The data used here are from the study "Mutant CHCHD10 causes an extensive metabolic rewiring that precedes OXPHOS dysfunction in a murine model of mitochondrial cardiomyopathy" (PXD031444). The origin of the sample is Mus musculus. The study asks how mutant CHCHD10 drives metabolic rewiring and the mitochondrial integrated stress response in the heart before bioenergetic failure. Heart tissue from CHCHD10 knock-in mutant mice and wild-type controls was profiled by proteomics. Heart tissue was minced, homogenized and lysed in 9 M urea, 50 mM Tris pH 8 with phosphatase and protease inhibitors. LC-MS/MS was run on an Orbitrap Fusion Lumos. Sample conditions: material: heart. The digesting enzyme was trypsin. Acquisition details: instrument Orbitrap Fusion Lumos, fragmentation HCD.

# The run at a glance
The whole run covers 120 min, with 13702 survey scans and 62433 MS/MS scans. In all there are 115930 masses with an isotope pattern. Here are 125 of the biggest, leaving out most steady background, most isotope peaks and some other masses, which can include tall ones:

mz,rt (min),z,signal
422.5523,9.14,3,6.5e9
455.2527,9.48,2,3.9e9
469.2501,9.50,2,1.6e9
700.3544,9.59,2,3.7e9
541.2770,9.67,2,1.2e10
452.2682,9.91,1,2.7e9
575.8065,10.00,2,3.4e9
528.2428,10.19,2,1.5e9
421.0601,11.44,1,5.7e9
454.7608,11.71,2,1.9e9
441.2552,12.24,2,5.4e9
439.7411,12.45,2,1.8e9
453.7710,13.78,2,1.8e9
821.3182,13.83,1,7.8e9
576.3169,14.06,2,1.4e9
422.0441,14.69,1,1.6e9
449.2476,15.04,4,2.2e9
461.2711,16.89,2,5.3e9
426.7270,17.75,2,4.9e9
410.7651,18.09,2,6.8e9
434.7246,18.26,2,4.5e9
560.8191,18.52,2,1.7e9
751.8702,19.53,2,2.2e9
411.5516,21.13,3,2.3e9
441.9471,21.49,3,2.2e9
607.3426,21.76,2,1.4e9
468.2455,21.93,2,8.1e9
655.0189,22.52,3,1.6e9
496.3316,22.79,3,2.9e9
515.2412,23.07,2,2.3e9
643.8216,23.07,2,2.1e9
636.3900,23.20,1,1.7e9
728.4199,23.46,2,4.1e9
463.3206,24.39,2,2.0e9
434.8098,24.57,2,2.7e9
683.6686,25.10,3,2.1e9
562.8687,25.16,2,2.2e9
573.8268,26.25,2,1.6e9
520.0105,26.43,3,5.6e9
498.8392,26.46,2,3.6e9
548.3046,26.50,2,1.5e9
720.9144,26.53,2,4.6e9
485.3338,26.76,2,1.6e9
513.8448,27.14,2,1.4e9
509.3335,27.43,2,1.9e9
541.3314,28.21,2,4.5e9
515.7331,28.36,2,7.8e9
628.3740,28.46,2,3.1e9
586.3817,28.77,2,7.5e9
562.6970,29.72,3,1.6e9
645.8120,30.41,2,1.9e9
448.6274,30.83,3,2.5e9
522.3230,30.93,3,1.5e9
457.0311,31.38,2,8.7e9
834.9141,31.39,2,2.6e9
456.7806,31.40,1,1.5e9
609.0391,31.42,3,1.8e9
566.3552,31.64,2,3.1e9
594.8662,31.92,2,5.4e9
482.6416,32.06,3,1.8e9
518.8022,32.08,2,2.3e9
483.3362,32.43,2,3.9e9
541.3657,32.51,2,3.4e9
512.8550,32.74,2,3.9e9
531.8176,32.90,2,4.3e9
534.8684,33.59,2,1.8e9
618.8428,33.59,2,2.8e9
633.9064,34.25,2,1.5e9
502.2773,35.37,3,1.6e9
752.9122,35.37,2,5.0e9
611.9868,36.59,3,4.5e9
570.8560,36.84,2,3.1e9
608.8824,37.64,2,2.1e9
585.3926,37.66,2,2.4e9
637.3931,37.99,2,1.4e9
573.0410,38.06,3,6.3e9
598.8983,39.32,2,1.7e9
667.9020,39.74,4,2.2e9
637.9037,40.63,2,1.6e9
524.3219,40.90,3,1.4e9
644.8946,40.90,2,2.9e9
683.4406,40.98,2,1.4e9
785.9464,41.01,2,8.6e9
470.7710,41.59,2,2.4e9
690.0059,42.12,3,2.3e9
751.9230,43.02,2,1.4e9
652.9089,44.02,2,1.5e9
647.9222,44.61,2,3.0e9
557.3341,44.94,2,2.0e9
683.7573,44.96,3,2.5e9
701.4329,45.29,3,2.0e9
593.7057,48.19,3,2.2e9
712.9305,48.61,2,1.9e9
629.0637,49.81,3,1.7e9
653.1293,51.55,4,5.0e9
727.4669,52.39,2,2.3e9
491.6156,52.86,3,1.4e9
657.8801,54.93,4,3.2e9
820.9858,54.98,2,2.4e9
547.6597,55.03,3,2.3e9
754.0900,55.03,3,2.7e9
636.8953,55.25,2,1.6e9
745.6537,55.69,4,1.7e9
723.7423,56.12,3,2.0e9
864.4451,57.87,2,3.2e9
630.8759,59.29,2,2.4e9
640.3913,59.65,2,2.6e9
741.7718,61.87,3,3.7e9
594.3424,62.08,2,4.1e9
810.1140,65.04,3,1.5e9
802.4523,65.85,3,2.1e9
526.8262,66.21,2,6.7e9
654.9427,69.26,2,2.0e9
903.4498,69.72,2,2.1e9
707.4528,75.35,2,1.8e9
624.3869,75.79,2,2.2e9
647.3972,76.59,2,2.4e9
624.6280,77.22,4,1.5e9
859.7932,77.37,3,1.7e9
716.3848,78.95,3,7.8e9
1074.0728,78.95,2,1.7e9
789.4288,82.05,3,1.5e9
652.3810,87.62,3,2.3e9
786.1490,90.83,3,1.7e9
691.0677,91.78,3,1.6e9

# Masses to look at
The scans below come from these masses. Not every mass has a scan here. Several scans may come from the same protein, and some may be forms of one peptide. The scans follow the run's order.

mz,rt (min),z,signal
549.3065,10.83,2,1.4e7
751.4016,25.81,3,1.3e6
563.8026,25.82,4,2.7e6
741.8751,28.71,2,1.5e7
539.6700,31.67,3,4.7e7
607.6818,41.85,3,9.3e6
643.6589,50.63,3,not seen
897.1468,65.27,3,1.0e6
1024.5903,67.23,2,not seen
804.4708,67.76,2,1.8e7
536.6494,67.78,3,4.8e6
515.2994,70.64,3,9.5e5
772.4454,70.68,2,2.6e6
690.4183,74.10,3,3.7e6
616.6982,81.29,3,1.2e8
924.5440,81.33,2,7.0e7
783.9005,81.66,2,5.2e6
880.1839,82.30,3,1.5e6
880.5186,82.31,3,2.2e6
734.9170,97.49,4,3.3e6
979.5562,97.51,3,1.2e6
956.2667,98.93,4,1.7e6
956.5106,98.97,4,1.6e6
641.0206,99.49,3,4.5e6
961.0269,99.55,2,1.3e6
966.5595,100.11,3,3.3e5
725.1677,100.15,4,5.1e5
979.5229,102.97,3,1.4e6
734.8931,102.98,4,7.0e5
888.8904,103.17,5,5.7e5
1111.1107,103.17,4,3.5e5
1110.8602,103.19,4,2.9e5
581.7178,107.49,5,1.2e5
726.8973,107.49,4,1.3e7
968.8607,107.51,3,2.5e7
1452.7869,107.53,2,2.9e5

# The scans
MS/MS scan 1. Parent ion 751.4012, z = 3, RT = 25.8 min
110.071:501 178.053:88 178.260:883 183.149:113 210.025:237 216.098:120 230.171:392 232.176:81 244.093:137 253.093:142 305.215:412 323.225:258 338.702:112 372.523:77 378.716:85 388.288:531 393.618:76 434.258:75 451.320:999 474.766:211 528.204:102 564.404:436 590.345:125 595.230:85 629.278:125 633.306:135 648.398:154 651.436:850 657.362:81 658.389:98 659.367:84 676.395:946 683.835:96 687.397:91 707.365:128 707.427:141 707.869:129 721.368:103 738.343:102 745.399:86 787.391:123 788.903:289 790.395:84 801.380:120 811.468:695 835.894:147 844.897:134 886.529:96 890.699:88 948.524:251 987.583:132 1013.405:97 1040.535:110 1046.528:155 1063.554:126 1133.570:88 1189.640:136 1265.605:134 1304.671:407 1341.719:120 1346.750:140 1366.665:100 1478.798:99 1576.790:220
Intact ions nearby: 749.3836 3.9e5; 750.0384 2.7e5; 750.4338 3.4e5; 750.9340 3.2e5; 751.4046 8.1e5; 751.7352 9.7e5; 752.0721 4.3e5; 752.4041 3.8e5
Interpreted peaks:
451.320,y1+ +K[+304.2071]
564.404,y2+ +L
651.436,y3+ +S
811.468,y4+ +C[+57.0215]
948.524,y5+ +H
474.766,y5++
1063.554,y6+ +D
1265.605,y8+ +SD
633.306,y8++
1366.665,y9+ +T
683.835,y9++
1576.790,y11+ +PL
788.903,y11++
244.093,b2+ +NE
676.395,b3+ +K[+304.2071]
338.702,b3++
886.529,b5+ +PL
987.583,b6+ +T
1189.640,b8+ +SD
1304.671,b9+ +D
721.368,b10++ +H
801.380,b11++ +C[+57.0215]
844.897,b12++ +S
1046.528,y6-NH3+
658.389,b3-H2O+
659.367,b3-NH3+
378.716,b4-NH3++
835.894,b12-H2O++
216.098,a2+
648.398,a3+
745.399,p-H2O+++
253.093,int DH
629.278,int PLTSDD
110.071,H immonium
305.215,whole tag
Best match: NEK[+304.2071]PLTSDDHC[+57.0215]SLK[+304.2071], probability 0.99

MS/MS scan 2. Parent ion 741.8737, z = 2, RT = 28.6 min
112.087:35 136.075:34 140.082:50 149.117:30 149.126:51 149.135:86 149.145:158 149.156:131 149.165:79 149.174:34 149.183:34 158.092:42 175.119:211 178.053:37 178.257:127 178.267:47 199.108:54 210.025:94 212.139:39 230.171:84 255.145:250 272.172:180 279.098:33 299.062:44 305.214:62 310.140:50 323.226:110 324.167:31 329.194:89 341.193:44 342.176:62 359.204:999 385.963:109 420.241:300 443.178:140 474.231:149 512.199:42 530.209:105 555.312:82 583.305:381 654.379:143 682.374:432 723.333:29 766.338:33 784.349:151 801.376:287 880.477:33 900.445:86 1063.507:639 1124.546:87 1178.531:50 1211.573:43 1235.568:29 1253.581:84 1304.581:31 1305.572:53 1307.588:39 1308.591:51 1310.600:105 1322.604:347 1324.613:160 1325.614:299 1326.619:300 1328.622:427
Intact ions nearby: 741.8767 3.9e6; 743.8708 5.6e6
Interpreted peaks:
175.119,y1+ +R
272.172,y2+ +P
359.204,y3+ +S
474.231,y4+ +D
801.376,y7+ +PTE
900.445,y8+ +V
1063.507,y9+ +Y
420.241,b1+ +[+304.2071]-D
583.305,b2+ +Y
682.374,b3+ +V
880.477,b5+ +PT
1124.546,b7+ +ED
1211.573,b8+ +S
158.092,y1-NH3+
255.145,y2-NH3+
341.193,y3-H2O+
342.176,y3-NH3+
784.349,y7-NH3+
555.312,a2+
654.379,a3+
199.108,int PT
443.178,int PTED
530.209,int PTEDS
112.087,R-NH3 immonium
136.075,Y immonium
305.214,whole tag
Best match: [+304.2071]-DYVPTEDSPR, probability 0.99

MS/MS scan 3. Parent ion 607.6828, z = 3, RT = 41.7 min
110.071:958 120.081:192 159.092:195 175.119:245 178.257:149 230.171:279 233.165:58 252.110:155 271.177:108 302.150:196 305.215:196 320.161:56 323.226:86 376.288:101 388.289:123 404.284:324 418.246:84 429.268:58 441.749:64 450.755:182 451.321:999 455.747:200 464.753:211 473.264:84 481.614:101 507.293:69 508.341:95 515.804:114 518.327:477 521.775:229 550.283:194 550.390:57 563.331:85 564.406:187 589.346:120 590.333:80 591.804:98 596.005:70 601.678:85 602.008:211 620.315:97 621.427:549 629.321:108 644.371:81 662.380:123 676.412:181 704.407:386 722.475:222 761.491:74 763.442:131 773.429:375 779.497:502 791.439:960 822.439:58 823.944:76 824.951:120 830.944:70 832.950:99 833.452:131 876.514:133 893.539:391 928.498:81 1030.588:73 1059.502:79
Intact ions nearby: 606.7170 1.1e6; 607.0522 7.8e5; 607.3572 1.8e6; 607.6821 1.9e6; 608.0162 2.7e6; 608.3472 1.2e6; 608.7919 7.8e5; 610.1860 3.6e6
Interpreted peaks:
451.321,y1+ +K[+304.2071]
564.406,y2+ +I
621.427,y3+ +G
722.475,y4+ +T
779.497,y5+ +G
893.539,y6+ +N
515.804,y7++ +H
404.284,b1+ +[+304.2071]-V
518.327,b2+ +N
704.407,b3+ +W
791.439,b4+ +S
928.498,b5+ +H
464.753,b5++
521.775,b6++ +N
550.283,b7++ +G
629.321,b9++ +TG
761.491,y5-H2O+
876.514,y6-NH3+
507.293,y7-NH3++
773.429,b4-H2O+
455.747,b5-H2O++
591.804,b8-H2O++
620.315,b9-H2O++
376.288,a1+
676.412,a3+
763.442,a4+
601.678,p-H2O+++
602.008,p-NH3+++
252.110,int HN
110.071,H immonium
159.092,W immonium
305.215,whole tag
Best match: [+304.2071]-VNWSHNGTGIK[+304.2071], probability 0.99

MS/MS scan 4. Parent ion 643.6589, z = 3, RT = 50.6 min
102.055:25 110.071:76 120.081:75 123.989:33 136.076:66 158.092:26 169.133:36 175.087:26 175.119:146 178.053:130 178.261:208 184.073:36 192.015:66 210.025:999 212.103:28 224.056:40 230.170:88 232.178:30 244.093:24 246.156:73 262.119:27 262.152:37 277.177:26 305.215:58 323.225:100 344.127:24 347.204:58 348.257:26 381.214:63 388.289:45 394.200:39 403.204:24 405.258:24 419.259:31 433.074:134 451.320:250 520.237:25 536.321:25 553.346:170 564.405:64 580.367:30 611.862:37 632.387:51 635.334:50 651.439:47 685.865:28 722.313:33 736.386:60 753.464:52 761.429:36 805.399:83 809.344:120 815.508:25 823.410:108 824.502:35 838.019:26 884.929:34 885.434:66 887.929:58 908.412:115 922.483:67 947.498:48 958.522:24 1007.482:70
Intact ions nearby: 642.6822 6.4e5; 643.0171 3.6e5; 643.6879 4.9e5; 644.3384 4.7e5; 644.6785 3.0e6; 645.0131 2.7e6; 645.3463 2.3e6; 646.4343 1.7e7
Interpreted peaks:
175.119,y1+ +R
262.152,y2+ +S
520.237,y4+ +EE
722.313,y5+ +W[+15.9949]
809.344,y6+ +S
908.412,y7+ +V
1007.482,y8+ +V
419.259,b1+ +[+304.2071]-N
635.334,b3+ +TD
736.386,b4+ +T
823.410,b5+ +S
922.483,b6+ +V
158.092,y1-NH3+
805.399,b5-H2O+
102.055,E immonium
305.215,whole tag
Best match: [+304.2071]-NTDTSVVVSW[+15.9949]EESR, probability 0.90

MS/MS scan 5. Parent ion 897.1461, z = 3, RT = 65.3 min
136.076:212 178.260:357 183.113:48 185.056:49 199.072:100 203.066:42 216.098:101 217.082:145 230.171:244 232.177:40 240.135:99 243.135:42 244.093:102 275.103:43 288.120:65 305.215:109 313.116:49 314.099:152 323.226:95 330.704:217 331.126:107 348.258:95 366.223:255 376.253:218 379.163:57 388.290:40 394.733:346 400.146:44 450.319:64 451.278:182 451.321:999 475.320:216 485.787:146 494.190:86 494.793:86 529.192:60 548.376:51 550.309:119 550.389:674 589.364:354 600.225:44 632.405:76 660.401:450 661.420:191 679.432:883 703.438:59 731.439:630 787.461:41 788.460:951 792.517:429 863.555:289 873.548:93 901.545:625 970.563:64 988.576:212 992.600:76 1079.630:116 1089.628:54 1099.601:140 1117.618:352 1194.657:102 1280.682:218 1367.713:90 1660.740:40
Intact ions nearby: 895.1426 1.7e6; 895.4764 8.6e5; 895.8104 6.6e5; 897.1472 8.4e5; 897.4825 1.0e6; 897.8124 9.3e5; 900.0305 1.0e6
Interpreted peaks:
451.321,y1+ +K[+304.2071]
550.389,y2+ +V
679.432,y3+ +E
792.517,y4+ +I
863.555,y5+ +A
992.600,y6+ +E
1079.630,y7+ +S
1194.657,y8+ +D
376.253,b1+ +[+304.2071]-A
475.320,b2+ +V
589.364,b3+ +N
660.401,b4+ +A
731.439,b5+ +A
788.460,b6+ +G
901.545,b7+ +L
988.576,b8+ +S
1117.618,b9+ +E
1280.682,b10+ +Y
1367.713,b11+ +S
661.420,y3-H2O+
970.563,b8-H2O+
1099.601,b9-H2O+
348.258,a1+
632.405,a4+
873.548,a7+
1089.628,a9+
185.056,int DS-H2O
199.072,int SE-H2O
203.066,int DS
216.098,int SQ
217.082,int SE
243.135,int IE
244.093,int QD
288.120,int SEA
313.116,int SQD-H2O
331.126,int SQD
379.163,int YSQ
494.190,int YSQD
136.076,Y immonium
305.215,whole tag
Best match: [+304.2071]-AVNAAGLSEYSQDSEAIEVK[+304.2071], probability 0.99

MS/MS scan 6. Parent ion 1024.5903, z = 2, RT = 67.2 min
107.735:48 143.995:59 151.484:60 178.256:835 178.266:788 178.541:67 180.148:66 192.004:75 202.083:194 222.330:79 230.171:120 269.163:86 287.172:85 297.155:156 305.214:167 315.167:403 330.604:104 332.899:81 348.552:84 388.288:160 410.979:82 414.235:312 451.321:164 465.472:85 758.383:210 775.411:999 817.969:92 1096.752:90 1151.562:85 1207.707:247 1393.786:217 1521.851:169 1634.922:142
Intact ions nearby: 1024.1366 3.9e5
Interpreted peaks:
775.411,y7+
1207.707,y8+ +K[+304.2071]
1393.786,y9+ +W
1521.851,y10+ +Q
1634.922,y11+ +L
817.969,y11++
202.083,b2+ +NS
315.167,b3+ +L
414.235,b4+ +V
758.383,y7-NH3+
297.155,b3-H2O+
287.172,a3+
305.214,whole tag
Best match: NSLVLQWK[+304.2071]PPVYSGR, probability 0.99

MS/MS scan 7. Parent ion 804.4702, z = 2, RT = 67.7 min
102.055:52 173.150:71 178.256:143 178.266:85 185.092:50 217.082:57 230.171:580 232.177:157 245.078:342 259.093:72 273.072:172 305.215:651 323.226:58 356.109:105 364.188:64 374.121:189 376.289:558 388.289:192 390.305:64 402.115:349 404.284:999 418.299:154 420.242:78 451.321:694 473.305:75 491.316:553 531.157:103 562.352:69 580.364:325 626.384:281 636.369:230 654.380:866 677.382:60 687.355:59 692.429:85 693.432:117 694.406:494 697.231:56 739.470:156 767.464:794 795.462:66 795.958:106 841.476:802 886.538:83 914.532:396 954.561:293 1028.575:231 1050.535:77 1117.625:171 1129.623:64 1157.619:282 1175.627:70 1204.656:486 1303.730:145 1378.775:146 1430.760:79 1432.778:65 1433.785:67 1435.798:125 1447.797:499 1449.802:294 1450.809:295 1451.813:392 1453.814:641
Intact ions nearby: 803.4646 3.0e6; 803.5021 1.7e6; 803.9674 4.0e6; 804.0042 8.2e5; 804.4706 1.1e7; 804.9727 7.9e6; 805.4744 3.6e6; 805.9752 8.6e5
Interpreted peaks:
451.321,y1+ +K[+304.2071]
580.364,y2+ +E
694.406,y3+ +N
841.476,y4+ +F
954.561,y5+ +I
1117.625,y6+ +Y
1204.656,y7+ +S
404.284,b1+ +[+304.2071]-V
491.316,b2+ +S
654.380,b3+ +Y
767.464,b4+ +I
914.532,b5+ +F
1028.575,b6+ +N
1157.619,b7+ +E
562.352,y2-H2O+
677.382,y3-NH3+
473.305,b2-H2O+
636.369,b3-H2O+
376.289,a1+
626.384,a3+
739.470,a4+
886.538,a5+
1129.623,a7+
795.462,p-H2O++
795.958,p-NH3++
364.188,int SYI
102.055,E immonium
305.215,whole tag
Best match: [+304.2071]-VSYIFNEK[+304.2071], probability 0.99

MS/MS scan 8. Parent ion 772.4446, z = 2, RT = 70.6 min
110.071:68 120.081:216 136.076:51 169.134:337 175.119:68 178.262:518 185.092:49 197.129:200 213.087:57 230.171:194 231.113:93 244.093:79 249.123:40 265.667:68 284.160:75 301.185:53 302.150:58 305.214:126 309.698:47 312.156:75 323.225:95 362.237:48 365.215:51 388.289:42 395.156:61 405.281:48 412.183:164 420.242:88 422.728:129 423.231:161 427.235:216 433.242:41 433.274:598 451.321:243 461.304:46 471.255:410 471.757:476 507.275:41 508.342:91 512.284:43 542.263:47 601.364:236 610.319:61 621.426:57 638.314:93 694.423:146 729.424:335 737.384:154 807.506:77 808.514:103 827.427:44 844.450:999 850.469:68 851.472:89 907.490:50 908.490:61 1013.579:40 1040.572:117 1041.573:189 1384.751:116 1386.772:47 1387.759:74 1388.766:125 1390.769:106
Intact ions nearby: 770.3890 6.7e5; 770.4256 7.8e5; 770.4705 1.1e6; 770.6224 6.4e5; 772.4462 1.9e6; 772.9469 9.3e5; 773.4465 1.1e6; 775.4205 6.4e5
Interpreted peaks:
451.321,y1+ +K[+304.2071]
694.423,y3+ +GW
807.506,y4+ +L
420.242,b1+ +[+304.2071]-D
507.275,b2+ +S
638.314,b3+ +M
737.384,b4+ +V
850.469,b5+ +L
907.490,b6+ +G
610.319,a3+
305.214,whole tag
Best match: [+304.2071]-DSMVLGWK[+304.2071], probability 0.90

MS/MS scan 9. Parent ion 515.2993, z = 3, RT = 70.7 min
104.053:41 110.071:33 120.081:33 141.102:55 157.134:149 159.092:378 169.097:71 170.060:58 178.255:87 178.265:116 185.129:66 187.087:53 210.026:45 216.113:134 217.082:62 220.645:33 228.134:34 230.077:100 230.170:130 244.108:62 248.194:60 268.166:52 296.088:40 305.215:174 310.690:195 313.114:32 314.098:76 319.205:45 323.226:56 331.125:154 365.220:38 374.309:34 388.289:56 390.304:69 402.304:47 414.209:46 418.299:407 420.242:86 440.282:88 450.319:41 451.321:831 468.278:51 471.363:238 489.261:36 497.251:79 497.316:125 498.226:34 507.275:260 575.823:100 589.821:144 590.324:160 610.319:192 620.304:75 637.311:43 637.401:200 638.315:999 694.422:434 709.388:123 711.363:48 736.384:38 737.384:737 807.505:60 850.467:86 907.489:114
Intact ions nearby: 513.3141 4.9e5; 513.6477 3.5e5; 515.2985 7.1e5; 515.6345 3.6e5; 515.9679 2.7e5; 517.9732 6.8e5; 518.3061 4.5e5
Same neutral mass as scan 8, at another charge and at about the same time. Recurring here: scan 8's b2+, b3+, b4+, b5+, b6+, y1+, y3+ and y4+.
Interpreted peaks:
451.321,y1+ +K[+304.2071]
637.401,y2+ +W
319.205,y2++
694.422,y3+ +G
807.505,y4+ +L
420.242,b1+ +[+304.2071]-D
507.275,b2+ +S
638.315,b3+ +M
737.384,b4+ +V
850.467,b5+ +L
907.489,b6+ +G
310.690,y2-NH3++
489.261,b2-H2O+
620.304,b3-H2O+
610.319,a3+
709.388,a4+
216.113,int GW-CO
244.108,int GW
104.053,M immonium
159.092,W immonium
305.215,whole tag
Best match: [+304.2071]-DSMVLGWK[+304.2071], probability 0.99

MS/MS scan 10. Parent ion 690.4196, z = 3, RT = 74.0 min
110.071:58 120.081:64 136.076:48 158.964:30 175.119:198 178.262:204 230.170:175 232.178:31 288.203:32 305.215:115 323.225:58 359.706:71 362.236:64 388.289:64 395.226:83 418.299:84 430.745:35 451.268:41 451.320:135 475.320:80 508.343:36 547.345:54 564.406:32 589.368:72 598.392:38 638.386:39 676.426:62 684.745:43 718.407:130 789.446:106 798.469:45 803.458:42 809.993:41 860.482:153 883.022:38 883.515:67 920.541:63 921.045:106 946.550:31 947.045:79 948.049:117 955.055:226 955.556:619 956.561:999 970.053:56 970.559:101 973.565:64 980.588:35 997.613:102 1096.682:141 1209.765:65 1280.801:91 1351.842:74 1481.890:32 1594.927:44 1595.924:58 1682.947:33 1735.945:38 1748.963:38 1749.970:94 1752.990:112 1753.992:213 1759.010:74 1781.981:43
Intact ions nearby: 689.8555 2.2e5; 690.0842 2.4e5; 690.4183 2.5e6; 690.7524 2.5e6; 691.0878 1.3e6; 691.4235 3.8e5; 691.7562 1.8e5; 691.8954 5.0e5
Interpreted peaks:
175.119,y1+ +R
288.203,y2+ +L
451.268,y3+ +Y
997.613,y5+ +NK[+304.2071]
1096.682,y6+ +V
1209.765,y7+ +I
1280.801,y8+ +A
1351.842,y9+ +A
676.426,y9++
1594.927,y11+ +NE
362.236,b1+ +[+304.2071]-G
475.320,b2+ +L
589.368,b3+ +N
718.407,b4+ +E
789.446,b5+ +A
860.482,b6+ +A
973.565,b7+ +I
809.993,b10++ +VNK[+304.2071]
980.588,y5-NH3+
955.556,b7-H2O+
684.745,p-NH3+++
136.076,Y immonium
305.215,whole tag
1595.924,y11+ iso1
Best match: [+304.2071]-GLNEAAIVNK[+304.2071]YLR, probability 0.99

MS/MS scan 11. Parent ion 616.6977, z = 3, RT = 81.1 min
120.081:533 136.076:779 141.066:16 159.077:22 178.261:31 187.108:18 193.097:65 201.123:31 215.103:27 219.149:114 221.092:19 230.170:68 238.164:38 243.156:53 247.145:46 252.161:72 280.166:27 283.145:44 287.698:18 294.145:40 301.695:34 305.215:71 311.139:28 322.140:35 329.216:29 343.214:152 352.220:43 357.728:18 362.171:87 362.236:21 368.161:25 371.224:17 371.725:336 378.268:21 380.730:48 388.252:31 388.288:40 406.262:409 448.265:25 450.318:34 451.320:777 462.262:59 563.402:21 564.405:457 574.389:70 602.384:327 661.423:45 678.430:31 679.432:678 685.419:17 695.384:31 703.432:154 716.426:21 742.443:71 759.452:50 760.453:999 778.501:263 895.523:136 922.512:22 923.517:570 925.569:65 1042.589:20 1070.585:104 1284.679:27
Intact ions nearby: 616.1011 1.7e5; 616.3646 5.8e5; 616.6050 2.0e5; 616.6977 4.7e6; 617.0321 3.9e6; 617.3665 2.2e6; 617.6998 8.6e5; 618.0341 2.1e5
Interpreted peaks:
451.320,y1+ +K[+304.2071]
564.405,y2+ +L
679.432,y3+ +D
778.501,y4+ +V
925.569,y5+ +F
406.262,b1+ +[+304.2071]-T
602.384,b3+ +PV
703.432,b4+ +T
760.453,b5+ +G
923.517,b6+ +Y
1070.585,b7+ +F
1284.679,b9+ +VD
661.423,y3-H2O+
685.419,b4-H2O+
742.443,b5-H2O+
378.268,a1+
574.389,a3+
895.523,a6+
1042.589,a7+
141.066,int TG-H2O
159.077,int TG
187.108,int VD-CO
193.097,int GY-CO
201.123,int VT
215.103,int VD
219.149,int FV-CO
221.092,int GY
247.145,int FV
283.145,int YF-CO
311.139,int YF
322.140,int TGY
362.171,int FVD
368.161,int GYF
120.081,F immonium
136.076,Y immonium
305.215,whole tag
Best match: [+304.2071]-TPVTGYFVDLK[+304.2071], probability 0.99

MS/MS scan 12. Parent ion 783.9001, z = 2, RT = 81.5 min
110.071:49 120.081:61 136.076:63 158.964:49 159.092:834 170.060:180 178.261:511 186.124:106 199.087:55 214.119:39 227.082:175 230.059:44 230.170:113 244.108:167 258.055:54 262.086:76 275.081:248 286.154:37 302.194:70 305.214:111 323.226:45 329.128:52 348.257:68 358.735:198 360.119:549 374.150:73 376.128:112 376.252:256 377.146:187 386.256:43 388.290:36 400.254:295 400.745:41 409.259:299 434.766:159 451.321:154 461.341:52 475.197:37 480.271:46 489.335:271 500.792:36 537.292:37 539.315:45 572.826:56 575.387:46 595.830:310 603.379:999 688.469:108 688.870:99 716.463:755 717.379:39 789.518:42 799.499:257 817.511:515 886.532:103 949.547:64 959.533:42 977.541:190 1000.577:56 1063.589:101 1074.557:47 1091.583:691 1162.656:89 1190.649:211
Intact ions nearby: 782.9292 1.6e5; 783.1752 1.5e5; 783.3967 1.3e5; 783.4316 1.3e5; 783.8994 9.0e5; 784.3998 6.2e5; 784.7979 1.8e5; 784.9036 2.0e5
Interpreted peaks:
377.146,y3+ +WGD
376.252,b1+ +[+304.2071]-A
489.335,b2+ +L
603.379,b3+ +N
716.463,b4+ +L
817.511,b5+ +T
977.541,b6+ +C[+57.0215]
1091.583,b7+ +N
1190.649,b8+ +V
799.499,b5-H2O+
959.533,b6-H2O+
1074.557,b7-NH3+
348.257,a1+
461.341,a2+
575.387,a3+
688.469,a4+
789.518,a5+
949.547,a6+
1063.589,a7+
1162.656,a8+
186.124,int NV-CO
214.119,int NV
244.108,int WG
262.086,int TC[+57.0215]
275.081,int C[+57.0215]N
286.154,int VW
374.150,int C[+57.0215]NV
376.128,int TC[+57.0215]N
475.197,int TC[+57.0215]NV
159.092,W immonium
305.214,whole tag
Best match: [+304.2071]-ALNLTC[+57.0215]NVWGD, probability 0.99

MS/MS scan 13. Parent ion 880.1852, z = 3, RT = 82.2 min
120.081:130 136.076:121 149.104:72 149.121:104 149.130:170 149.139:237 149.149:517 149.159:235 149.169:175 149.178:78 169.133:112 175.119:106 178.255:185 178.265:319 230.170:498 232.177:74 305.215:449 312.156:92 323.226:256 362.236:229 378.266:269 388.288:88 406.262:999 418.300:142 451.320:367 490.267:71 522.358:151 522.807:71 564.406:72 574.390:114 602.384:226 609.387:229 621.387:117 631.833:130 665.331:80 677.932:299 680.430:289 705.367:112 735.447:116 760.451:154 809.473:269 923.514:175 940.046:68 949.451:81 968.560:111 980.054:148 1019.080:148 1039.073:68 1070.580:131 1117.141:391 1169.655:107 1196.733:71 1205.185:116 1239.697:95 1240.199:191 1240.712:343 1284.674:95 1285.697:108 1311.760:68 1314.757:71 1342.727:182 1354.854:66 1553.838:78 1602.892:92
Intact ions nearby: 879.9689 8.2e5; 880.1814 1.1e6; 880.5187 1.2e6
Relative to scan 11, the neutral mass is about 790.46 Da heavier. Shared peaks include that scan's b1+, b3+, b5+, b6+, b7+, b9+ and y1+. Moved by the same mass: scan 11's y2+ to 1354.854 (y7+ here).
Interpreted peaks:
451.320,y1+ +K[+304.2071]
522.358,y2+ +A
609.387,y3+ +S
680.430,y4+ +A
809.473,y5+ +E
621.387,y6++ +K[+304.2071]
1354.854,y7+ +L
677.932,y7++
735.447,y8++ +D
940.046,y11++ +YFV
968.560,y12++ +G
1019.080,y13++ +T
1117.141,y15++ +PV
406.262,b1+ +[+304.2071]-T
602.384,b3+ +PV
760.451,b5+ +TG
923.514,b6+ +Y
1070.580,b7+ +F
1169.655,b8+ +V
1284.674,b9+ +D
980.054,b12++ +LK[+304.2071]E
378.266,a1+
574.390,a3+
665.331,int PVTGYF
120.081,F immonium
136.076,Y immonium
305.215,whole tag
Best match: [+304.2071]-TPVTGYFVDLK[+304.2071]EASAK[+304.2071], probability 0.99

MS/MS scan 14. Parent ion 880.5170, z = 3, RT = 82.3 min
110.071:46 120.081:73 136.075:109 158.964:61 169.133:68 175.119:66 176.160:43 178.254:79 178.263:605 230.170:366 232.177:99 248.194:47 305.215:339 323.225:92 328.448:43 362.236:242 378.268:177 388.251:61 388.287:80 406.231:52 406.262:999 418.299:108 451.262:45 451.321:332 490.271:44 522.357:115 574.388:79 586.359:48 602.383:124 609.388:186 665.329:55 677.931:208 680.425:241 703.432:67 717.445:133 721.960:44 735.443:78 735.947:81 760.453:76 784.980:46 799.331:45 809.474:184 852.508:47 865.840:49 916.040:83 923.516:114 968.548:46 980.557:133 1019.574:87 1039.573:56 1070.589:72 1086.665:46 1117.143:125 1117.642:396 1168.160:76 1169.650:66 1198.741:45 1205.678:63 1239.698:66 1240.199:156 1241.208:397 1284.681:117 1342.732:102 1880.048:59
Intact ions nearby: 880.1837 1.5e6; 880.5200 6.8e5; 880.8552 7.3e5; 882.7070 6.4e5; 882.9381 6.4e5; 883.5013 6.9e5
Interpreted peaks:
451.321,y1+ +K[+304.2071]
522.357,y2+ +A
609.388,y3+ +S
680.425,y4+ +A
809.474,y5+ +E
677.931,y7++ +LK[+304.2071]
735.443,y8++ +D
784.980,y9++ +V
968.548,y12++ +GYF
1117.143,y15++ +PVT
406.262,b1+ +[+304.2071]-T
602.383,b3+ +PV
703.432,b4+ +T
760.453,b5+ +G
923.516,b6+ +Y
1070.589,b7+ +F
1169.650,b8+ +V
1284.681,b9+ +D
378.268,a1+
574.388,a3+
665.329,int PVTGYF
120.081,F immonium
136.075,Y immonium
305.215,whole tag
735.947,y8++ iso1
1117.642,y15++ iso1
Best match: [+304.2071]-TPVTGYFVDLK[+304.2071]EASAK[+304.2071] as its M+1 isotope, probability 0.99

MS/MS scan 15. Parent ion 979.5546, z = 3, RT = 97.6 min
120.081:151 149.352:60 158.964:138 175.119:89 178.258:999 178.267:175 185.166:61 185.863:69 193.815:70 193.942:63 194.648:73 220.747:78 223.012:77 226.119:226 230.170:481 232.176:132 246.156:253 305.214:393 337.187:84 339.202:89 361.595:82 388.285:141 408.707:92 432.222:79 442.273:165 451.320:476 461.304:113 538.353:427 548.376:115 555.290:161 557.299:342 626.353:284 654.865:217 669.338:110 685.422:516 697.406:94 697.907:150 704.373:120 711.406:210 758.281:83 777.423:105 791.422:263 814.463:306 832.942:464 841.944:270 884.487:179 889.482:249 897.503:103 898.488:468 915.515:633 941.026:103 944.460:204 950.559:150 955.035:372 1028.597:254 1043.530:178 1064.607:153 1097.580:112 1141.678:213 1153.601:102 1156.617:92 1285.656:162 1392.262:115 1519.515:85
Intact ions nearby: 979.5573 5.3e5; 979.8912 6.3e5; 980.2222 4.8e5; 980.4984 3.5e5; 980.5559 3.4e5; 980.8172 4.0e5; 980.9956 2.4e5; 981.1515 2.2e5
Interpreted peaks:
451.320,y1+ +K[+304.2071]
538.353,y2+ +S
685.422,y3+ +F
814.463,y4+ +E
915.515,y5+ +T
1028.597,y6+ +I
1141.678,y7+ +L
442.273,b1+ +[+304.2071]-H
557.299,b2+ +D
704.373,b3+ +F
626.353,b5++ +K[+304.2071]D
654.865,b6++ +G
711.406,b7++ +I
791.422,b8++ +C[+57.0215]
841.944,b9++ +T
898.488,b10++ +L
955.035,b11++ +L
897.503,y5-H2O+
832.942,b9-H2O++
889.482,b10-H2O++
120.081,F immonium
305.214,whole tag
Best match: [+304.2071]-HDFK[+304.2071]DGIC[+57.0215]TLLITEFSK[+304.2071], probability 0.99

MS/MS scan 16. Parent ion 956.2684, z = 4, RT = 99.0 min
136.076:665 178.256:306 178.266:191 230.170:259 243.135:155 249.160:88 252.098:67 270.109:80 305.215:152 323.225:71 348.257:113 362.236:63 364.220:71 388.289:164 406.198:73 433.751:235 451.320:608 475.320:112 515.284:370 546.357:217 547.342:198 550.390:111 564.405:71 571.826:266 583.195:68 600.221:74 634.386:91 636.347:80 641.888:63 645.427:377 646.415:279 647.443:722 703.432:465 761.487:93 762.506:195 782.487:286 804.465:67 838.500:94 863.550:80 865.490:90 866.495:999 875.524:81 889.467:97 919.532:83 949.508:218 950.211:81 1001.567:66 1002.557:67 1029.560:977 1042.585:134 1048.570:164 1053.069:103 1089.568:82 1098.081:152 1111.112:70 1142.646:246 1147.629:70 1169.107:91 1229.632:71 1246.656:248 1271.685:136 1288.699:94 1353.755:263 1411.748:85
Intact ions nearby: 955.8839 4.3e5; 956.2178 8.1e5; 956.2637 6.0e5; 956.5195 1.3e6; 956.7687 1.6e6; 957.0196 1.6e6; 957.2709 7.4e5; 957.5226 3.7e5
Interpreted peaks:
451.320,y1+ +K[+304.2071]
550.390,y2+ +V
647.443,y3+ +P
761.487,y4+ +N
875.524,y5+ +N
1246.656,y8+ +PC[+57.0215]N
1098.081,y14++
547.342,b2+ +[+304.2071]-EL
646.415,b3+ +V
703.432,b4+ +G
866.495,b5+ +Y
1029.560,b6+ +Y
1142.646,b7+ +I
1271.685,b8+ +E
1288.699,b18++
1229.632,y8-NH3+
1089.568,y14-NH3++
1411.748,b10-H2O+
838.500,a5+
1001.567,a6+
243.135,int IE
406.198,int YIE
600.221,int PC[+57.0215]NNN
634.386,int GSGK[+304.2071]
136.076,Y immonium
305.215,whole tag
Best match: [+304.2071]-ELVGYYIEASVVGSGK[+304.2071]WEPC[+57.0215]NNNPVK[+304.2071], probability 0.99

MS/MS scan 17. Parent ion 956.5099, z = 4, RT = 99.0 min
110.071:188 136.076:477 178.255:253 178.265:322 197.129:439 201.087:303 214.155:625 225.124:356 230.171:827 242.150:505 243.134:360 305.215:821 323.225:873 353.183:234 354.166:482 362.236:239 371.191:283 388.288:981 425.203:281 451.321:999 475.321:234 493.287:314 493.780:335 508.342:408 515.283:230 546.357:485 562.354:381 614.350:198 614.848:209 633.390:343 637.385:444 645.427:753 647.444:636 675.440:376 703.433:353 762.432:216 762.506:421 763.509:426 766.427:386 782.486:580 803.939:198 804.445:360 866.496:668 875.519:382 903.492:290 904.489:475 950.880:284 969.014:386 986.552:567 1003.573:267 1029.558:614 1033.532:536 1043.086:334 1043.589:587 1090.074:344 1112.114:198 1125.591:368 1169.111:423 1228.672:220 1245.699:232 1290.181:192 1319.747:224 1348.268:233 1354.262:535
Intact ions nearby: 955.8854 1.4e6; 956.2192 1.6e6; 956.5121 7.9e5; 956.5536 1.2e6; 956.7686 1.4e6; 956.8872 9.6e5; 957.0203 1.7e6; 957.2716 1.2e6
Interpreted peaks:
451.321,y1+ +K[+304.2071]
647.444,y3+ +PV
875.519,y5+ +NN
703.433,b4+
866.496,b5+ +Y
1029.558,b6+ +Y
675.440,a4+
136.076,Y immonium
305.215,whole tag
Best match: [+304.2071]-ELVGYYIEASVVGSGK[+304.2071]WEPC[+57.0215]N[+0.9840]NNPVK[+304.2071], probability 0.45; [+304.2071]-ELVGYYIEASVVGSGK[+304.2071]WEPC[+57.0215]NNN[+0.9840]PVK[+304.2071], probability 0.10

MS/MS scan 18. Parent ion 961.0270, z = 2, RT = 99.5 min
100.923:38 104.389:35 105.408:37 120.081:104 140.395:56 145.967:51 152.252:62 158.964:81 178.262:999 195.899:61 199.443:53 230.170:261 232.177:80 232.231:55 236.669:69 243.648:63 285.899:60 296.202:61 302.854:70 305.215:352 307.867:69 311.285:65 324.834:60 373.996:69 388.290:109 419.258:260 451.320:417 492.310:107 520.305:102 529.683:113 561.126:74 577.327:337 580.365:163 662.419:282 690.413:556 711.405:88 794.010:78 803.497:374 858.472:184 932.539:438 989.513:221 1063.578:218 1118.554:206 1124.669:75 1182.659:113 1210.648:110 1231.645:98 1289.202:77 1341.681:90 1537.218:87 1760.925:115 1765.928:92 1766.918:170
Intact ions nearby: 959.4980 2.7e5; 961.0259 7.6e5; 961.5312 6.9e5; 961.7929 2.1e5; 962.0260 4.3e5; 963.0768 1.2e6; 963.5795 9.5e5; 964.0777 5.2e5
Interpreted peaks:
451.320,y1+ +K[+304.2071]
580.365,y2+ +E
711.405,y3+ +M
858.472,y4+ +F
989.513,y5+ +M
1118.554,y6+ +E
1231.645,y7+ +I
419.258,b1+ +[+304.2071]-N
520.305,b2+ +T
577.327,b3+ +G
690.413,b4+ +I
803.497,b5+ +I
932.539,b6+ +E
1063.578,b7+ +M
1210.648,b8+ +F
1341.681,b9+ +M
492.310,a2+
662.419,a4+
1182.659,a8+
120.081,F immonium
305.215,whole tag
Best match: [+304.2071]-NTGIIEMFMEK[+304.2071], probability 0.99

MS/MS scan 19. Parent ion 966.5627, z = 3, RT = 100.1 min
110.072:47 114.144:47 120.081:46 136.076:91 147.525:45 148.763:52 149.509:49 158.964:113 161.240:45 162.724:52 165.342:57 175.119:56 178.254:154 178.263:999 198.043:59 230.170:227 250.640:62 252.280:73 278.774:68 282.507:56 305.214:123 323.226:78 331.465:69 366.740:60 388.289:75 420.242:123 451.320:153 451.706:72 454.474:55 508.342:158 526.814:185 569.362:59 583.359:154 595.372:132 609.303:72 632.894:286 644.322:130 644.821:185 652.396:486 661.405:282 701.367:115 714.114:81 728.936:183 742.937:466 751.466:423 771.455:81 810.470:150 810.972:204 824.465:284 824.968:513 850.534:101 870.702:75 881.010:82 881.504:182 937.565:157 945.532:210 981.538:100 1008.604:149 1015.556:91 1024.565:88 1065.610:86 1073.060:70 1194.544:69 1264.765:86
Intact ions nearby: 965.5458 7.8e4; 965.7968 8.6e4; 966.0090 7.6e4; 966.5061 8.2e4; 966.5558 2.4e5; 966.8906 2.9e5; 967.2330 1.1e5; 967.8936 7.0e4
Interpreted peaks:
451.320,y1+ +K[+304.2071]
508.342,y2+ +G
595.372,y3+ +S
652.396,y4+ +G
751.466,y5+ +V
850.534,y6+ +V
937.565,y7+ +S
1008.604,y8+ +A
420.242,b1+ +[+304.2071]-D
526.814,b4++ +AK[+304.2071]E
583.359,b5++ +L
1264.765,b6+ +V
632.894,b6++
661.405,b7++ +G
742.937,b8++ +Y
824.465,b9++ +Y
881.010,b10++ +I
945.532,b11++ +E
1024.565,b13++ +AS
1015.556,b13-H2O++
136.076,Y immonium
305.214,whole tag
824.968,b9++ iso1
Best match: [+304.2071]-DAK[+304.2071]ELVGYYIEASVVGSGK[+304.2071], probability 0.90

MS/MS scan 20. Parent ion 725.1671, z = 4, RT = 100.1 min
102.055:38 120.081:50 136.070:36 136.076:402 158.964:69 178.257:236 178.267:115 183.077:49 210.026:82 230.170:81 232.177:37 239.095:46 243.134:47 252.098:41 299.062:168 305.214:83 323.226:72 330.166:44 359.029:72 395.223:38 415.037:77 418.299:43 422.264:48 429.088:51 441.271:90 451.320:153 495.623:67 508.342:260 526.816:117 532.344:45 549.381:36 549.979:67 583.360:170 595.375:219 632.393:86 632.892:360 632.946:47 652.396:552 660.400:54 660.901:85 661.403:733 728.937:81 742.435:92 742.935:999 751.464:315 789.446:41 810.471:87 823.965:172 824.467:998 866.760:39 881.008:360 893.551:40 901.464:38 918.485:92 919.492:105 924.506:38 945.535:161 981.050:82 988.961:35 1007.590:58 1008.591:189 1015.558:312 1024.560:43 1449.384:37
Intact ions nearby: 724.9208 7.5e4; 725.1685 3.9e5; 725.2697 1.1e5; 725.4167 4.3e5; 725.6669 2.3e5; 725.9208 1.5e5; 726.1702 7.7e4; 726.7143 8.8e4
The same neutral mass as scan 19, at another charge and at about the same time. Shared peaks include scan 19's b10++, b11++, b13++, y1+, y2+, y3+, y4+ and y5+.
Interpreted peaks:
451.320,y1+ +K[+304.2071]
508.342,y2+ +G
595.375,y3+ +S
652.396,y4+ +G
751.464,y5+ +V
526.816,b4++
583.360,b5++ +L
632.892,b6++ +V
661.403,b7++ +G
742.935,b8++ +Y
824.467,b9++ +Y
881.008,b10++ +I
945.535,b11++ +E
981.050,b12++ +A
1024.560,b13++ +S
1015.558,b13-H2O++
243.134,int EL
102.055,E immonium
136.076,Y immonium
305.214,whole tag
Best match: [+304.2071]-DAK[+304.2071]ELVGYYIEASVVGSGK[+304.2071], probability 0.99

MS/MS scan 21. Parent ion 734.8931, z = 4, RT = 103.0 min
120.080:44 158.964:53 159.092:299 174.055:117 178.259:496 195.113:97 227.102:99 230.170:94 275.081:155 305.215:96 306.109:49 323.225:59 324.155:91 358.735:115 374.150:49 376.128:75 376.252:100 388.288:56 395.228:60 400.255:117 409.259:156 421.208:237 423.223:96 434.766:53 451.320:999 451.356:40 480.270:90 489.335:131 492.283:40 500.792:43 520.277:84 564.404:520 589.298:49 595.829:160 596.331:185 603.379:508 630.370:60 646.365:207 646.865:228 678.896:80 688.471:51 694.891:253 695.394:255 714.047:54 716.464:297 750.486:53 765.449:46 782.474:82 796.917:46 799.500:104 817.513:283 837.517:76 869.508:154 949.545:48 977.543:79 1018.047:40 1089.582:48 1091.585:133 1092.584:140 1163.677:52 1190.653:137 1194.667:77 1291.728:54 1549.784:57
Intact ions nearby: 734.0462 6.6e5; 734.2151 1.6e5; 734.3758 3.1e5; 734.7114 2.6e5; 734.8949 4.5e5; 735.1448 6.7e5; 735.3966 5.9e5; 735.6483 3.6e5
Against scan 12, the neutral mass is about 1369.76 Da heavier. Recurring here: that scan's b1+, b2+, b3+, b4+, b5+, b6+, b7+ and b8+.
Interpreted peaks:
451.320,y1+ +K[+304.2071]
564.404,y2+ +L
782.474,y3+ +W[+31.9898]
869.508,y4+ +S
1194.667,y7+ +PEV
1291.728,y8+ +P
646.365,y8++
694.891,y9++ +P
376.252,b1+ +[+304.2071]-A
489.335,b2+ +L
603.379,b3+ +N
716.464,b4+ +L
817.513,b5+ +T
977.543,b6+ +C[+57.0215]
1091.585,b7+ +N
1190.653,b8+ +V
765.449,y3-NH3+
799.500,b5-H2O+
688.471,a4+
949.545,a6+
195.113,int PP
227.102,int PE
275.081,int C[+57.0215]N
306.109,int SW[+31.9898]
324.155,int PPE
374.150,int C[+57.0215]NV
376.128,int TC[+57.0215]N
421.208,int PPPE
423.223,int PPEV
520.277,int PPPEV
159.092,W immonium
305.215,whole tag
646.865,y8++ iso1
695.394,y9++ iso1
1092.584,b7+ iso1
Best match: [+304.2071]-ALNLTC[+57.0215]NVWGDPPPEVSW[+31.9898]LK[+304.2071], probability 0.90

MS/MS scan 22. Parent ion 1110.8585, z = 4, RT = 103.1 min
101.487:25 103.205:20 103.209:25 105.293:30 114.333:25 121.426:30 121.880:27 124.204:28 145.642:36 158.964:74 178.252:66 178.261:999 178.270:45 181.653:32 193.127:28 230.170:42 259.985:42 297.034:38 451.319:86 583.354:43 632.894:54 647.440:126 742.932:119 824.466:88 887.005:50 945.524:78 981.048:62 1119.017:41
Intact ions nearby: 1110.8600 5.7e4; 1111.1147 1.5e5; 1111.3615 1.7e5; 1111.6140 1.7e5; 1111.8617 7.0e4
Compared with scan 19, this peptide measures about 1542.74 Da heavier. The peaks in common include scan 19's b5++, b6++, b8++, b9++, b11++ and y1+.
Interpreted peaks:
451.319,y1+ +K[+304.2071]
647.440,y3+ +PV
583.354,b5++
632.894,b6++ +V
742.932,b8++ +GY
824.466,b9++ +Y
945.524,b11++ +IE
981.048,b12++ +A
Best match: [+304.2071]-DAK[+304.2071]ELVGYYIEASVVGSGK[+304.2071]WEPC[+57.0215]NNNPVK[+304.2071], probability 0.90

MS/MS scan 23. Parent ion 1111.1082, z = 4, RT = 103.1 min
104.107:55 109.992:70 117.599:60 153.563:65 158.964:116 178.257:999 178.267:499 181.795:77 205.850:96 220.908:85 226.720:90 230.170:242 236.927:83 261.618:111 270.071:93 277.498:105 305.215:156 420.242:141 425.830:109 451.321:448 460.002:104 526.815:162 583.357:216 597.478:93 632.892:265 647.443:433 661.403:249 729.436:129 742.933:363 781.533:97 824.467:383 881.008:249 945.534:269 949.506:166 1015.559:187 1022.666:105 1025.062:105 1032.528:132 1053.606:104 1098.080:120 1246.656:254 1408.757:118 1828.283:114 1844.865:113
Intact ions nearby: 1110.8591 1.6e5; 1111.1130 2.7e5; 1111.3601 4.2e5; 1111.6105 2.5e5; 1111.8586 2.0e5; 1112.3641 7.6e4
Interpreted peaks:
451.321,y1+ +K[+304.2071]
647.443,y3+ +PV
1246.656,y8+
1098.080,y14++
420.242,b1+ +[+304.2071]-D
526.815,b4++ +AK[+304.2071]E
583.357,b5++ +L
632.892,b6++ +V
661.403,b7++ +G
742.933,b8++ +Y
824.467,b9++ +Y
881.008,b10++ +I
945.534,b11++ +E
1015.559,b13-H2O++
305.215,whole tag
Best match: [+304.2071]-DAK[+304.2071]ELVGYYIEASVVGSGK[+304.2071]WEPC[+57.0215]NNNPVK[+304.2071] as its M+1 isotope, probability 0.90

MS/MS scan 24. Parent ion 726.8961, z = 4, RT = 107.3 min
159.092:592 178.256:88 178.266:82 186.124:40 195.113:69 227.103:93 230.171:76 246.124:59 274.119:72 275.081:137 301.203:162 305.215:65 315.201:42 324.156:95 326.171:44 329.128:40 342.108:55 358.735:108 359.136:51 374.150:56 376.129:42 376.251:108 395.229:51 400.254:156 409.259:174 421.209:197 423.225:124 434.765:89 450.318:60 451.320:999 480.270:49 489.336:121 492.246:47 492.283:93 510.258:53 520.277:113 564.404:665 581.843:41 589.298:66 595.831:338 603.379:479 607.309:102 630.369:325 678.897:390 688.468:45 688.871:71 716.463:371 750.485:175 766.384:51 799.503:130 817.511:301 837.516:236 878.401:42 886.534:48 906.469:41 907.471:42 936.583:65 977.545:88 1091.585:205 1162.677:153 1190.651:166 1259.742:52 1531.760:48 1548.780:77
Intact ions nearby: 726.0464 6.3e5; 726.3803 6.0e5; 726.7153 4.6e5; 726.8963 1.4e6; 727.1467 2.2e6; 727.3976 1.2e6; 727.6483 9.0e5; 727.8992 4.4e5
Compared with scan 21, the neutral mass is about 31.99 Da lighter. Shared peaks include that scan's b3+, b4+, b5+, b6+, b7+, b8+, y1+ and y2+. Moved by the same mass, divided by the ion's charge: that scan's y3+ to 750.485, y4+ to 837.516, y7+ to 1162.677, y8+ to 1259.742, y8++ to 630.369.
Interpreted peaks:
451.320,y1+ +K[+304.2071]
564.404,y2+ +L
750.485,y3+ +W
837.516,y4+ +S
936.583,y5+ +V
1162.677,y7+ +PE
581.843,y7++
1259.742,y8+ +P
630.369,y8++
678.897,y9++ +P
376.251,b1+ +[+304.2071]-A
489.336,b2+ +L
603.379,b3+ +N
716.463,b4+ +L
817.511,b5+ +T
977.545,b6+ +C[+57.0215]
1091.585,b7+ +N
1190.651,b8+ +V
1548.780,b11+ +WGD
799.503,b5-H2O+
1531.760,b11-NH3+
688.468,a4+
195.113,int PP
227.103,int PE
246.124,int SW-CO
274.119,int SW
275.081,int C[+57.0215]N
324.156,int PPE
326.171,int PEV
359.136,int WGD
374.150,int C[+57.0215]NV
376.129,int TC[+57.0215]N
421.209,int PPPE
423.225,int PPEV
510.258,int PPEVS
520.277,int PPPEV
607.309,int PPPEVS
159.092,W immonium
305.215,whole tag
Best match: [+304.2071]-ALNLTC[+57.0215]NVWGDPPPEVSWLK[+304.2071], probability 0.99

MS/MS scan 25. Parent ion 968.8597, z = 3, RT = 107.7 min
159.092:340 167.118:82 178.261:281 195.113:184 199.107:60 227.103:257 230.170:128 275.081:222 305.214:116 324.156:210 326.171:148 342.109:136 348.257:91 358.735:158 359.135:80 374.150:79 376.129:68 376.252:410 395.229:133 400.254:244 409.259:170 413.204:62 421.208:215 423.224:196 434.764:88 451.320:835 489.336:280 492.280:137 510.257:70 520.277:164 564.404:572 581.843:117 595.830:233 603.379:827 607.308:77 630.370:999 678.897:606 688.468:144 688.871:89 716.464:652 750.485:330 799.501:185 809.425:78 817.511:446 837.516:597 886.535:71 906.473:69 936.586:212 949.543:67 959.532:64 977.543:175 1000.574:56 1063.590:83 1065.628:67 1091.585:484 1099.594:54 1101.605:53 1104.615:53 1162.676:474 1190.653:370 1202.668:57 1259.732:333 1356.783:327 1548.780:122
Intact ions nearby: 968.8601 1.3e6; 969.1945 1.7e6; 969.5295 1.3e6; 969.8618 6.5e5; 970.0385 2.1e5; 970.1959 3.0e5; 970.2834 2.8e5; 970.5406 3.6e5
Same neutral mass as scan 24, at another charge and at about the same time. The peaks in common include that scan's y3+, y4+, y5+, y7+, y7++, y8+, y8++ and y9++.
Interpreted peaks:
451.320,y1+ +K[+304.2071]
564.404,y2+ +L
750.485,y3+ +W
837.516,y4+ +S
936.586,y5+ +V
1065.628,y6+ +E
1162.676,y7+ +P
581.843,y7++
1259.732,y8+ +P
630.370,y8++
1356.783,y9+ +P
678.897,y9++
376.252,b1+ +[+304.2071]-A
489.336,b2+ +L
603.379,b3+ +N
716.464,b4+ +L
817.511,b5+ +T
977.543,b6+ +C[+57.0215]
1091.585,b7+ +N
1190.653,b8+ +V
1548.780,b11+ +WGD
799.501,b5-H2O+
959.532,b6-H2O+
348.257,a1+
688.468,a4+
949.543,a6+
1063.590,a7+
167.118,int PP-CO
195.113,int PP
199.107,int PE-CO
227.103,int PE
275.081,int C[+57.0215]N
324.156,int PPE
326.171,int PEV
359.135,int WGD
374.150,int C[+57.0215]NV
376.129,int TC[+57.0215]N
413.204,int PEVS
421.208,int PPPE
423.224,int PPEV
510.257,int PPEVS
520.277,int PPPEV
607.308,int PPPEVS
159.092,W immonium
305.214,whole tag
Best match: [+304.2071]-ALNLTC[+57.0215]NVWGDPPPEVSWLK[+304.2071], probability 0.99

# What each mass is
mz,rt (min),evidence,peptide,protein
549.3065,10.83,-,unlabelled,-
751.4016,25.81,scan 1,NEK[+304.2071]PLTSDDHC[+57.0215]SLK[+304.2071],Myom1
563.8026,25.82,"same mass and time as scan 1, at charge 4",NEK[+304.2071]PLTSDDHC[+57.0215]SLK[+304.2071],Myom1
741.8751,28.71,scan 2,[+304.2071]-DYVPTEDSPR,Myom1
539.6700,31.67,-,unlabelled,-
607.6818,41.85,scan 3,[+304.2071]-VNWSHNGTGIK[+304.2071],Myom1
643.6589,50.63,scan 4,[+304.2071]-NTDTSVVVSW[+15.9949]EESR,Myom1
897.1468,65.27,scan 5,[+304.2071]-AVNAAGLSEYSQDSEAIEVK[+304.2071],Myom1
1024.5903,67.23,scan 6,NSLVLQWK[+304.2071]PPVYSGR,Myom1
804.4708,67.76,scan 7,[+304.2071]-VSYIFNEK[+304.2071],Myom1
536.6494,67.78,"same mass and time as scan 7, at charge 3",[+304.2071]-VSYIFNEK[+304.2071],Myom1
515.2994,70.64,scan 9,[+304.2071]-DSMVLGWK[+304.2071],Myom1
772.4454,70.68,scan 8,[+304.2071]-DSMVLGWK[+304.2071],Myom1
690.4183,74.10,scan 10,[+304.2071]-GLNEAAIVNK[+304.2071]YLR,Myom1
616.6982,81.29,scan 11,[+304.2071]-TPVTGYFVDLK[+304.2071],Myom1
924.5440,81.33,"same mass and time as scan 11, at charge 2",[+304.2071]-TPVTGYFVDLK[+304.2071],Myom1
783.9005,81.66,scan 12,[+304.2071]-ALNLTC[+57.0215]NVWGD,Myom1
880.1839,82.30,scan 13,[+304.2071]-TPVTGYFVDLK[+304.2071]EASAK[+304.2071],Myom1
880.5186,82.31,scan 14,[+304.2071]-TPVTGYFVDLK[+304.2071]EASAK[+304.2071] as its M+1 isotope,Myom1
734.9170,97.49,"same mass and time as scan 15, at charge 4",[+304.2071]-HDFK[+304.2071]DGIC[+57.0215]TLLITEFSK[+304.2071],Myom1
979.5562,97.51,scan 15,[+304.2071]-HDFK[+304.2071]DGIC[+57.0215]TLLITEFSK[+304.2071],Myom1
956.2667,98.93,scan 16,[+304.2071]-ELVGYYIEASVVGSGK[+304.2071]WEPC[+57.0215]NNNPVK[+304.2071],Myom1
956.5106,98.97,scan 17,[+304.2071]-ELVGYYIEASVVGSGK[+304.2071]WEPC[+57.0215]N[+0.9840]NNPVK[+304.2071] (only a guess),"Myom1, if the peptide is right"
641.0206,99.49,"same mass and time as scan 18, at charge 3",[+304.2071]-NTGIIEMFMEK[+304.2071],Myom1
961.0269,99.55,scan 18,[+304.2071]-NTGIIEMFMEK[+304.2071],Myom1
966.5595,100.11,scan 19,[+304.2071]-DAK[+304.2071]ELVGYYIEASVVGSGK[+304.2071],Myom1
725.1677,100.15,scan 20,[+304.2071]-DAK[+304.2071]ELVGYYIEASVVGSGK[+304.2071],Myom1
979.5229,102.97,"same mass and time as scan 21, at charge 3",[+304.2071]-ALNLTC[+57.0215]NVWGDPPPEVSW[+31.9898]LK[+304.2071],Myom1
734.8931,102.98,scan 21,[+304.2071]-ALNLTC[+57.0215]NVWGDPPPEVSW[+31.9898]LK[+304.2071],Myom1
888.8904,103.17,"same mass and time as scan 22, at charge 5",[+304.2071]-DAK[+304.2071]ELVGYYIEASVVGSGK[+304.2071]WEPC[+57.0215]NNNPVK[+304.2071],Myom1
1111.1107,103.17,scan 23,[+304.2071]-DAK[+304.2071]ELVGYYIEASVVGSGK[+304.2071]WEPC[+57.0215]NNNPVK[+304.2071] as its M+1 isotope,Myom1
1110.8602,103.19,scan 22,[+304.2071]-DAK[+304.2071]ELVGYYIEASVVGSGK[+304.2071]WEPC[+57.0215]NNNPVK[+304.2071],Myom1
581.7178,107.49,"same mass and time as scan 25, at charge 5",[+304.2071]-ALNLTC[+57.0215]NVWGDPPPEVSWLK[+304.2071],Myom1
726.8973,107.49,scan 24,[+304.2071]-ALNLTC[+57.0215]NVWGDPPPEVSWLK[+304.2071],Myom1
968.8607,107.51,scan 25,[+304.2071]-ALNLTC[+57.0215]NVWGDPPPEVSWLK[+304.2071],Myom1
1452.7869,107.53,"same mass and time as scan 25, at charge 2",[+304.2071]-ALNLTC[+57.0215]NVWGDPPPEVSWLK[+304.2071],Myom1

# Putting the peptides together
- Scans 1, 2, 3, 4, 5, 6, 7, 8, 9, 10, 11, 12, 13, 14, 15, 16, 18, 19, 20, 21, 22, 23, 24 and 25: 18 peptides of Myomesin-1 (Myom1, Q62234). These scans cover residues 730-772, 793-812, 930-937, 1035-1065, 1071-1083, 1156-1165, 1257-1264, 1279-1289, 1386-1402, 1472-1482 and 1571-1604 of its 1667 residues. Scan 17 may belong here too.